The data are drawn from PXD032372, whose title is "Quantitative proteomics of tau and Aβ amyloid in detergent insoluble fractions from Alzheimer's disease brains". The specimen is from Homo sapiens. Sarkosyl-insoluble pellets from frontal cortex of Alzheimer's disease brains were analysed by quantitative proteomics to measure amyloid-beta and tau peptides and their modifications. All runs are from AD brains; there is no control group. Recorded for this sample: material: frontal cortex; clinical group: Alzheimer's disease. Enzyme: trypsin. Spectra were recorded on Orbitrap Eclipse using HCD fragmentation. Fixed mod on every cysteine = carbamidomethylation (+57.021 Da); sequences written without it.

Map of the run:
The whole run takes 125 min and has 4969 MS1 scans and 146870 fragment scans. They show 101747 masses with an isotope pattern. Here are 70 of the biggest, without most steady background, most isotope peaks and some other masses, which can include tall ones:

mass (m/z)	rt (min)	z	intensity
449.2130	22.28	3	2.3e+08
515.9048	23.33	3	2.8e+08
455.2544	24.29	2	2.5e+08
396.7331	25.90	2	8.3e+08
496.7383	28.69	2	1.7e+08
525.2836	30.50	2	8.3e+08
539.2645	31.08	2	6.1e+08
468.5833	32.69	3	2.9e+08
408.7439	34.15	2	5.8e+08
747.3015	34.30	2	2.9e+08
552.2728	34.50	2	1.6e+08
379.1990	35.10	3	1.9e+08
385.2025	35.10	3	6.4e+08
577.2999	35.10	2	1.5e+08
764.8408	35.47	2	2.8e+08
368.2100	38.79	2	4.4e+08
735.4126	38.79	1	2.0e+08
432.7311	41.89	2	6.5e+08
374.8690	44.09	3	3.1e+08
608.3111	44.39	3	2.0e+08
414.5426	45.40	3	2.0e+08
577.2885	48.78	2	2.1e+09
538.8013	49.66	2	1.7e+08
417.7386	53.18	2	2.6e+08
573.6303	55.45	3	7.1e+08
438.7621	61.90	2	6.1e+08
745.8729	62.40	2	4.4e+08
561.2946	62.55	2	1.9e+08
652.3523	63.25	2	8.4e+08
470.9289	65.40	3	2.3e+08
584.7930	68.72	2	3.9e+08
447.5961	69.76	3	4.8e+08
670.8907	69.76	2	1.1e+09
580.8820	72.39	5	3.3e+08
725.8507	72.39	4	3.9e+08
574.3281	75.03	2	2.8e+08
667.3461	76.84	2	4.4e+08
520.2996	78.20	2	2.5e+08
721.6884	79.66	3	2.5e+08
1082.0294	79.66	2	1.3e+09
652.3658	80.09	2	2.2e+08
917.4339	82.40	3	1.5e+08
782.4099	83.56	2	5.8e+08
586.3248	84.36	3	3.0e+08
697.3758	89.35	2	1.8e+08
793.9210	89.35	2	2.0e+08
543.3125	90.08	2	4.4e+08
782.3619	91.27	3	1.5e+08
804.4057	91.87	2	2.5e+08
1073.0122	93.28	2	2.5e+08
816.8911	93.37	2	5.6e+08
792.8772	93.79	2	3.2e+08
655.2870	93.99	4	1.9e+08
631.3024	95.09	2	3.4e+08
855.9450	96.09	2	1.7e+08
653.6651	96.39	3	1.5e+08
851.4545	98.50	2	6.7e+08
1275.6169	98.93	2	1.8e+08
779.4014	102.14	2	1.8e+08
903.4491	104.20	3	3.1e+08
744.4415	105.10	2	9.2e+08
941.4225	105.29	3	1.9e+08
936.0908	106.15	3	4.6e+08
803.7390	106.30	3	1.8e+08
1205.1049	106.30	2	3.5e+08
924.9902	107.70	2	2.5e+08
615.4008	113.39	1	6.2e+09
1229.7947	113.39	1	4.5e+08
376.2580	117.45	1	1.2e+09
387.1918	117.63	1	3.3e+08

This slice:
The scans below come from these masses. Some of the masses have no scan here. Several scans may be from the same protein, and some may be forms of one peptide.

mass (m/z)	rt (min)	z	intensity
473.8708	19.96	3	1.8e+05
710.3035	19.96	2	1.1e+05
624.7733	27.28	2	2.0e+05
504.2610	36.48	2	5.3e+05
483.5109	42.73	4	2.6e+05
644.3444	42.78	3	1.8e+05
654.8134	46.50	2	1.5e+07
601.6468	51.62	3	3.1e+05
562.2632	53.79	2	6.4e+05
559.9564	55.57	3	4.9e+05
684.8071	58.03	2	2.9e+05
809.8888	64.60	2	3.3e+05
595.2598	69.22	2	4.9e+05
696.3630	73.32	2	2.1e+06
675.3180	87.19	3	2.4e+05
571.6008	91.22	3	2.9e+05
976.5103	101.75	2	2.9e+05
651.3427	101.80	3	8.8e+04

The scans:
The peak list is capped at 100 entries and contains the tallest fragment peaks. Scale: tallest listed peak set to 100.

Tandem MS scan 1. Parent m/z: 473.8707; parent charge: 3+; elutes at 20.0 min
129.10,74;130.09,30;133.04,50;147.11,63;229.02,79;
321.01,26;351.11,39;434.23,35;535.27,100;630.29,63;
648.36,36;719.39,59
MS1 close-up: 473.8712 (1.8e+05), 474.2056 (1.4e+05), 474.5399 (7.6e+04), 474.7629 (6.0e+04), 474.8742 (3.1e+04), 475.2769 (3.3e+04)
First choice: CGCGHEALTGTEK 99%
Protein: Myelin proteolipid protein (PLP1, P60201)
Peak identities: 129.10 (y_1-H2O) | 130.09 (y_1-NH3) | 133.04 (a_1) | 147.11 (y_1) | 351.11 (b_6++) | 434.23 (y_4) | 535.27 (y_5) | 630.29 (y_12++) | 648.36 (y_6) | 719.39 (y_7)

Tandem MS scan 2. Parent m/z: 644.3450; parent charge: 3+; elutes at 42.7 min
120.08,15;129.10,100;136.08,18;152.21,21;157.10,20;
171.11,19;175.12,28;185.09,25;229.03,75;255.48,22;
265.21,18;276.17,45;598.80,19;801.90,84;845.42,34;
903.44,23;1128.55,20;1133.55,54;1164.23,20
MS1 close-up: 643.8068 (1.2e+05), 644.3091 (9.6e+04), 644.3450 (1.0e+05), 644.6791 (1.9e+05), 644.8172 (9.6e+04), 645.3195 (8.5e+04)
First choice: KLSPPFKPQVTSETDTR 90%
Protein: RAC-alpha serine/threonine-protein kinase (AKT1, P31749)
Peak identities: 120.08 (F immonium) | 175.12 (y_1) | 276.17 (y_2) | 801.90 (y_14++) | 845.42 (y_15++) | 1133.55 (y_10)

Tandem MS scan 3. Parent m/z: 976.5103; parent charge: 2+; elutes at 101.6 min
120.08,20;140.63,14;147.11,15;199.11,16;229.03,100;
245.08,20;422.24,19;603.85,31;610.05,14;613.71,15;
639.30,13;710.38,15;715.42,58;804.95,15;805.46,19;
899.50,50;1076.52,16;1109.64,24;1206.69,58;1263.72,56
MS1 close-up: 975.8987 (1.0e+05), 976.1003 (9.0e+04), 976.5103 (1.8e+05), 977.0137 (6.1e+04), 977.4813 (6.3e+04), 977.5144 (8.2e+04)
First choice: EDVPTFGPPLPSPPVFQK 99%
Protein: Rap1 GTPase-activating protein 2 (RAP1GAP2, Q684P5)
Peak identities: 120.08 (F immonium) | 147.11 (y_1) | 199.11 (int. PT) | 245.08 (b_2) | 422.24 (y_3) | 603.85 (y_11++) | 715.42 (y_6) | 804.95 (y_15++) | 805.46 (y_15++ isotope) | 899.50 (y_8) | 1109.64 (y_10) | 1206.69 (y_11) | 1263.72 (y_12)

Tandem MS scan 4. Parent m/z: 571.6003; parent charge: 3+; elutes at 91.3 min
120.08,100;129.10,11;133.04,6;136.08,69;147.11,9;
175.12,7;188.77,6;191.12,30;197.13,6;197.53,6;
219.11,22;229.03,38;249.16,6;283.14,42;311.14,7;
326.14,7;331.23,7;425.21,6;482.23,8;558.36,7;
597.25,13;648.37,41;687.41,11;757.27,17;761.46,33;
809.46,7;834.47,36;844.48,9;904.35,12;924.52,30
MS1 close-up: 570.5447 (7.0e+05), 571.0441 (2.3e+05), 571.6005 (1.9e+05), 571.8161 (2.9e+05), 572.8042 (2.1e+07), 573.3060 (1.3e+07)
First choice: KTFFTLAFCDFCR 90%
Protein: Serine/threonine-protein kinase B-raf (BRAF, P15056)
Peak identities: 120.08 (F immonium) | 133.04 (C(cam) immonium) | 175.12 (y_1) | 482.23 (y_3) | 597.25 (y_4) | 757.27 (y_5) | 809.46 (b_7) | 904.35 (y_6)

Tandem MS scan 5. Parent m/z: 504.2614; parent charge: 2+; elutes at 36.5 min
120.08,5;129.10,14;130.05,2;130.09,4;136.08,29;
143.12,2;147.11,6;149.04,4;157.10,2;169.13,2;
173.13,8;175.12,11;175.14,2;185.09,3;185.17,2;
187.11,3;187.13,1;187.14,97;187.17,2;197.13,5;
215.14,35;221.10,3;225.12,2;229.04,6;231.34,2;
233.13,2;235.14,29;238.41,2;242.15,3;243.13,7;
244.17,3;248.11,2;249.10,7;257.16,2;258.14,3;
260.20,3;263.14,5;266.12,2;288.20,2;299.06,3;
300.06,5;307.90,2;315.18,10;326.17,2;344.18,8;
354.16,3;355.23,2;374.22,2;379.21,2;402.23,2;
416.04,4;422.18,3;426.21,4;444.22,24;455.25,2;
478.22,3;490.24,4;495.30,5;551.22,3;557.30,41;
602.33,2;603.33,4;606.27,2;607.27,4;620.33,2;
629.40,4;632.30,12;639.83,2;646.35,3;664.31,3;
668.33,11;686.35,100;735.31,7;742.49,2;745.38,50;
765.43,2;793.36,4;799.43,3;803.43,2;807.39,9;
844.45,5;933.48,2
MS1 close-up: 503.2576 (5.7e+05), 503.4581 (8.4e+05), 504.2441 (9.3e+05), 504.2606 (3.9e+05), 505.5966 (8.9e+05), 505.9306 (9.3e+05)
First choice: YVLEEAQR 70%
Protein: Oxysterol-binding protein-related protein 8 (OSBPL8, Q9BZF1), if the peptide is right
Peak identities: 136.08 (Y immonium) | 175.12 (y_1) | 235.14 (a_2) | 263.14 (b_2) | 632.30 (y_5) | 745.38 (y_6) | 844.45 (y_7)

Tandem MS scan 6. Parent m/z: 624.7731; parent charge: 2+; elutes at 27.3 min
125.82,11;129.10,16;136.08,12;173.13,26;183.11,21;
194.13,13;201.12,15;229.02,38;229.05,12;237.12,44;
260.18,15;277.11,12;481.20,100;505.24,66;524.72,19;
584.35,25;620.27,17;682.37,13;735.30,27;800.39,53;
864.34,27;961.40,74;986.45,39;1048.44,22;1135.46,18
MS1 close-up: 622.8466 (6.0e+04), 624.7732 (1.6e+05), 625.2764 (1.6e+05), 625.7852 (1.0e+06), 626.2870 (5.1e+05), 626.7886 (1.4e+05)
First choice: LSSPEDDPTCK 99%
Protein: Dipeptidyl peptidase 8 (DPP8, Q6V1X1)
Peak identities: 129.10 (y_1-H2O) | 173.13 (a_2) | 183.11 (b_2-H2O) | 201.12 (b_2) | 481.20 (y_8++) | 505.24 (y_4) | 524.72 (y_9++) | 620.27 (y_5) | 735.30 (y_6) | 864.34 (y_7) | 961.40 (y_8) | 1048.44 (y_9) | 1135.46 (y_10)

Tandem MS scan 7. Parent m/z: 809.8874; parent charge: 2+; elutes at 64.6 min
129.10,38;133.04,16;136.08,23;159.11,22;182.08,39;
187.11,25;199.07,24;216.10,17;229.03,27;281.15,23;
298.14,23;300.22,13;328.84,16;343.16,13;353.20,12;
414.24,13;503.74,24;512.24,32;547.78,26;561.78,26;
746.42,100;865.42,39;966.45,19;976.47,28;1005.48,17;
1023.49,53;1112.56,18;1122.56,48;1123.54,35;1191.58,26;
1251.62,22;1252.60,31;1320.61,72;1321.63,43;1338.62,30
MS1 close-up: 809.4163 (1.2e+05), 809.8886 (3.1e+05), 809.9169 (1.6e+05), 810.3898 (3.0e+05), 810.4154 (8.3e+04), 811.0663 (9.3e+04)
First choice: GGLDVTHGQTGVESVY 99%
Protein: Rap1 GTPase-activating protein 2 (RAP1GAP2, Q684P5)
Peak identities: 136.08 (Y immonium) | 159.11 (int. SV-CO) | 182.08 (y_1) | 187.11 (int. SV) | 281.15 (y_2) | 343.16 (b_4) | 503.74 (b_11-NH3++) | 512.24 (b_11++) | 561.78 (b_12++) | 865.42 (b_9) | 966.45 (b_10) | 1005.48 (b_11-H2O) | 1023.49 (b_11) | 1122.56 (b_12) | 1251.62 (b_13) | 1320.61 (b_14-H2O) | 1321.63 (b_14-NH3) | 1338.62 (b_14)

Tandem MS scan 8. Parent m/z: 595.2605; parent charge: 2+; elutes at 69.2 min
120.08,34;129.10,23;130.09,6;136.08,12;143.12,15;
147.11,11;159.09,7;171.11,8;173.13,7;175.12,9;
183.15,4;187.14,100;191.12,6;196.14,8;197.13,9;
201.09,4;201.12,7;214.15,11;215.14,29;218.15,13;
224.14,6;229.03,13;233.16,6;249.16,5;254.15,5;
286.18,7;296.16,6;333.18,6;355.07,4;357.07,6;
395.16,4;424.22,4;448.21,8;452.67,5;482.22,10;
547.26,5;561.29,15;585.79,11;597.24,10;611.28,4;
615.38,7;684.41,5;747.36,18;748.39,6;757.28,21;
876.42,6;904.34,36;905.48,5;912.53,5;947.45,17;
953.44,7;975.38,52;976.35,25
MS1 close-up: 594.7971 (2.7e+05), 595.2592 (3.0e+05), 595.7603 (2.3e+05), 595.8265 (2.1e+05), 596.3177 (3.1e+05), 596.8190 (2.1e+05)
Against scan 4, the neutral mass is about 523.27 Da lighter. Recurring here: scan 4's y_1, y_3, y_4, y_5 and y_6.
First choice: TLAFCDFCR 99%
Protein: Serine/threonine-protein kinase B-raf (BRAF, P15056)
Peak identities: 120.08 (F immonium) | 175.12 (y_1) | 187.14 (a_2) | 197.13 (b_2-H2O) | 215.14 (b_2) | 286.18 (b_3) | 452.67 (y_6++) | 482.22 (y_3) | 597.24 (y_4) | 757.28 (y_5) | 904.34 (y_6) | 975.38 (y_7)

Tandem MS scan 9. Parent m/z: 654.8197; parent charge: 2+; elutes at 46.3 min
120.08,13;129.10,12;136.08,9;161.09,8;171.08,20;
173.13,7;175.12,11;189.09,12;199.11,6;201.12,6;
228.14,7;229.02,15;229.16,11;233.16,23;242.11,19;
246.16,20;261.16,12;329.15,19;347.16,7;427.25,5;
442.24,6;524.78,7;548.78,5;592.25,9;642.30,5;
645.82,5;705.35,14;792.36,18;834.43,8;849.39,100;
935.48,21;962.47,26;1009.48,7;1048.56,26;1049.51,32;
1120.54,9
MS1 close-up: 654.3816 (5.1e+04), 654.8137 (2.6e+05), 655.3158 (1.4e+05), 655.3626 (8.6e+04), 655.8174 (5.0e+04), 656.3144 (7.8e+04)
First choice: TSASIGSLCADAR 90%
Protein: Myelin proteolipid protein (PLP1, P60201)
Peak identities: 161.09 (a_2) | 171.08 (b_2-H2O) | 173.13 (int. SI-CO) | 175.12 (y_1) | 189.09 (b_2) | 201.12 (int. SI) | 242.11 (b_3-H2O) | 246.16 (y_2) | 329.15 (b_4-H2O) | 347.16 (b_4) | 592.25 (y_5) | 792.36 (y_7) | 849.39 (y_8) | 962.47 (y_9) | 1049.51 (y_10) | 1120.54 (y_11)

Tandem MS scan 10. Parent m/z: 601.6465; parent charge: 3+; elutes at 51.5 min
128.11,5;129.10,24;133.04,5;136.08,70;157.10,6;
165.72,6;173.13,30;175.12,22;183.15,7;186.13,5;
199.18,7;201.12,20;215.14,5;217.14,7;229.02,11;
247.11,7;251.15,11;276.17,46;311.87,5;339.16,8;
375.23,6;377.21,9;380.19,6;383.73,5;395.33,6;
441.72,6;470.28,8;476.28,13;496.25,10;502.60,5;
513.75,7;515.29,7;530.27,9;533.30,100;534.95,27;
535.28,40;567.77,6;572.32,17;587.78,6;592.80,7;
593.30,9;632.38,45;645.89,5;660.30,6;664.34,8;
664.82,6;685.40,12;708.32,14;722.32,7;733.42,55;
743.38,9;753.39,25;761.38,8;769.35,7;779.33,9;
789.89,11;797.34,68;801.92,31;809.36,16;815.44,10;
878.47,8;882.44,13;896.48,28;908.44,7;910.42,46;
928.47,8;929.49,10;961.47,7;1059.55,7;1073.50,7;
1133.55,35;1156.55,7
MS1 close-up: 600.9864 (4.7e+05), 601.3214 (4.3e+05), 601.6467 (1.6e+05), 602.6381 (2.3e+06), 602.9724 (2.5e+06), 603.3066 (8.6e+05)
Relative to scan 2, the neutral mass is about 128.10 Da lighter. The peaks in common include that scan's y_1, y_2, y_10 and y_14++.
First choice: LSPPFKPQVTSETDTR 99%
Protein: RAC-alpha serine/threonine-protein kinase (AKT1, P31749)
Peak identities: 173.13 (a_2) | 175.12 (y_1) | 201.12 (b_2) | 276.17 (y_2) | 470.28 (int. PPFK) | 502.60 (y_13+++) | 534.95 (y_14+++) | 535.28 (y_14+++ isotope) | 708.32 (y_6) | 753.39 (y_13++) | 801.92 (y_14++) | 809.36 (y_7) | 878.47 (b_8-NH3) | 908.44 (y_8) | 1133.55 (y_10)
Looks chimeric with: IHEDSTGGIYTVGVTTR [z=3] - 251.15 (b_2) | 380.19 (b_3) | 476.28 (y_4) | 533.30 (y_5) | 733.42 (y_7) | 896.48 (y_8) | 1073.50 (b_10)

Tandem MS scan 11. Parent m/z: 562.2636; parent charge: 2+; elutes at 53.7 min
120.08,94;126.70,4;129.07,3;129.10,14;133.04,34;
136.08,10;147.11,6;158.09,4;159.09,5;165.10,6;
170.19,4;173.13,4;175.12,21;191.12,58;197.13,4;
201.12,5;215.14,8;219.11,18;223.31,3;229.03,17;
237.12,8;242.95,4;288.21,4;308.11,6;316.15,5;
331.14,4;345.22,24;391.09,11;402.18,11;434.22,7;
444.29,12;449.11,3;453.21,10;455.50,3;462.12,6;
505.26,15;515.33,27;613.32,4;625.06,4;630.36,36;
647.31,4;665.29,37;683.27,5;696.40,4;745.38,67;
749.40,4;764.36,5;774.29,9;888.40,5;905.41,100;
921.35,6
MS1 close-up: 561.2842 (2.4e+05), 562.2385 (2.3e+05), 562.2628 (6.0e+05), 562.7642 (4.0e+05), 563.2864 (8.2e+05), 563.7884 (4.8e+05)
First choice: AFCDDAVGLR 99%
Protein: Rap1 GTPase-activating protein 2 (RAP1GAP2, Q684P5)
Peak identities: 120.08 (F immonium) | 133.04 (C(cam) immonium) | 158.09 (y_1-NH3) | 175.12 (y_1) | 191.12 (a_2) | 219.11 (b_2) | 288.21 (y_2) | 308.11 (int. FC) | 345.22 (y_3) | 391.09 (int. CDD) | 444.29 (y_4) | 453.21 (y_8++) | 462.12 (int. CDDA) | 515.33 (y_5) | 630.36 (y_6) | 745.38 (y_7) | 905.41 (y_8)
Looks chimeric with: TYHPDCFVCAVCR [z=3] - 402.18 (b_3) | 434.22 (y_3) | 505.26 (y_4) | 665.29 (y_5) | 764.36 (y_6) | 774.29 (b_6) | 921.35 (b_7)

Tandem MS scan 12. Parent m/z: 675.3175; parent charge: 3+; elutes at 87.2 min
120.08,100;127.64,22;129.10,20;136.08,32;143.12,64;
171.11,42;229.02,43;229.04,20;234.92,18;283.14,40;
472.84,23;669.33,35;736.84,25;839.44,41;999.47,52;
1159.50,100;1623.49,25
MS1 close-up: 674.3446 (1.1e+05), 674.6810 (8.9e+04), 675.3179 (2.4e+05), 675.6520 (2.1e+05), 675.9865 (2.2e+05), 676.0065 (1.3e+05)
First choice: AVFYAAEICCGLEDLHR 90%
Protein: G protein-coupled receptor kinase 6 (GRK6, P43250)
Peak identities: 120.08 (F immonium) | 136.08 (Y immonium) | 143.12 (a_2) | 171.11 (b_2) | 669.33 (y_5) | 736.84 (y_12++) | 839.44 (y_7) | 999.47 (y_8) | 1159.50 (y_9)

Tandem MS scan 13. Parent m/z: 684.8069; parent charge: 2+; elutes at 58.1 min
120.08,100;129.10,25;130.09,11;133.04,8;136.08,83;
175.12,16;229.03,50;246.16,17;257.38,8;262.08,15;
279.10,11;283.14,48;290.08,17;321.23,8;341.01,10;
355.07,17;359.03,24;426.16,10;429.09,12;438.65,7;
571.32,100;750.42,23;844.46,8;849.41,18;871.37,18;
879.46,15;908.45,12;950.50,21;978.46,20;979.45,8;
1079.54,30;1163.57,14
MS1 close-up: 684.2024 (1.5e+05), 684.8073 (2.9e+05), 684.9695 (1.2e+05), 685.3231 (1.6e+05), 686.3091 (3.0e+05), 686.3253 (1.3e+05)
First choice: CEEAEGIEYLR 99%
Protein: Rap1 GTPase-activating protein 2 (RAP1GAP2, Q684P5)
Peak identities: 133.04 (a_1) | 136.08 (Y immonium) | 175.12 (y_1) | 262.08 (a_2) | 290.08 (b_2) | 750.42 (y_6) | 879.46 (y_7) | 950.50 (y_8) | 1079.54 (y_9)
Looks chimeric with: FYDANYDGKEYDPVEAR [z=3] - 246.16 (y_2) | 426.16 (b_3) | 571.32 (y_5) | 849.41 (y_7) | 1163.57 (y_10)

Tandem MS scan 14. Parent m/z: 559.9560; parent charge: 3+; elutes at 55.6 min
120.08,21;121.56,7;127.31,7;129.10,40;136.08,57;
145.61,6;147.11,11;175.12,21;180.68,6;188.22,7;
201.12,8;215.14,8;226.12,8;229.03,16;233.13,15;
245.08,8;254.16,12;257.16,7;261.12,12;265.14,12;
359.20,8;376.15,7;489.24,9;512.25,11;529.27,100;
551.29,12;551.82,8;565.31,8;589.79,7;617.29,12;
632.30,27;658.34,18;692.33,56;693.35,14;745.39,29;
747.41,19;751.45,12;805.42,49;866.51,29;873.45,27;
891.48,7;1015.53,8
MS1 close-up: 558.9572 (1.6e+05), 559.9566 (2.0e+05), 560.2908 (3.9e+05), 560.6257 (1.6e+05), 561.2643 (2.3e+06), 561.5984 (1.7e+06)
First choice: AGKPYDLQIYPQER 99%
Protein: Dipeptidyl peptidase 8 (DPP8, Q6V1X1)
Peak identities: 120.08 (b_3-H2O++) | 136.08 (Y immonium) | 175.12 (y_1) | 226.12 (int. PQ) | 233.13 (int. PY-CO) | 257.16 (b_3) | 261.12 (int. PY) | 265.14 (y_4++) | 376.15 (int. PYD) | 512.25 (y_4-NH3) | 529.27 (y_4) | 617.29 (int. PYDLQ) | 632.30 (b_6) | 692.33 (y_5) | 745.39 (b_7) | 805.42 (y_6) | 873.45 (b_8)

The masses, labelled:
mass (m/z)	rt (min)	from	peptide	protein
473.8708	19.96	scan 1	CGCGHEALTGTEK	PLP1
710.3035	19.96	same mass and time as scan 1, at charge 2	CGCGHEALTGTEK	PLP1
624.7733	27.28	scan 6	LSSPEDDPTCK	DPP8
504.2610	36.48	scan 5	YVLEEAQR (uncertain)	OSBPL8, if the peptide is right
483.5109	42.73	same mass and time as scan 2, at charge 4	KLSPPFKPQVTSETDTR	AKT1
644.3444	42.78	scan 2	KLSPPFKPQVTSETDTR	AKT1
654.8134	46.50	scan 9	TSASIGSLCADAR	PLP1
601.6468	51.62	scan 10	LSPPFKPQVTSETDTR	AKT1
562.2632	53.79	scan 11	AFCDDAVGLR	RAP1GAP2
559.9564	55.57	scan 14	AGKPYDLQIYPQER	DPP8
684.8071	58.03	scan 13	CEEAEGIEYLR	RAP1GAP2
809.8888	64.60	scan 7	GGLDVTHGQTGVESVY	RAP1GAP2
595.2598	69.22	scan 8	TLAFCDFCR	BRAF
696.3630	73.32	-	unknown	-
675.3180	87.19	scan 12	AVFYAAEICCGLEDLHR	GRK6
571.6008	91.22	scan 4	KTFFTLAFCDFCR	BRAF
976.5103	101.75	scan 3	EDVPTFGPPLPSPPVFQK	RAP1GAP2
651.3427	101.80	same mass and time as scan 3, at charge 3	EDVPTFGPPLPSPPVFQK	RAP1GAP2

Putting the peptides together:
- Scans 1 and 9: 2 peptides of Myelin proteolipid protein (PLP1, P60201). These scans cover residues 33-45 and 193-205 of its 277 residues.
- Scans 2 and 10: 2 peptides of RAC-alpha serine/threonine-protein kinase (AKT1, P31749). These scans cover residues 420-436 of its 480 residues.
- Scans 3, 7, 11 and 13: 4 peptides of Rap1 GTPase-activating protein 2 (RAP1GAP2, Q684P5). These scans cover residues 185-195, 226-235, 308-323 and 407-424 of its 730 residues.
- Scans 4 and 8: 2 peptides of Serine/threonine-protein kinase B-raf (BRAF, P15056). These scans cover residues 240-252 of its 766 residues.
- Scans 6 and 14: 2 peptides of Dipeptidyl peptidase 8 (DPP8, Q6V1X1). These scans cover residues 602-612 and 851-864 of its 898 residues.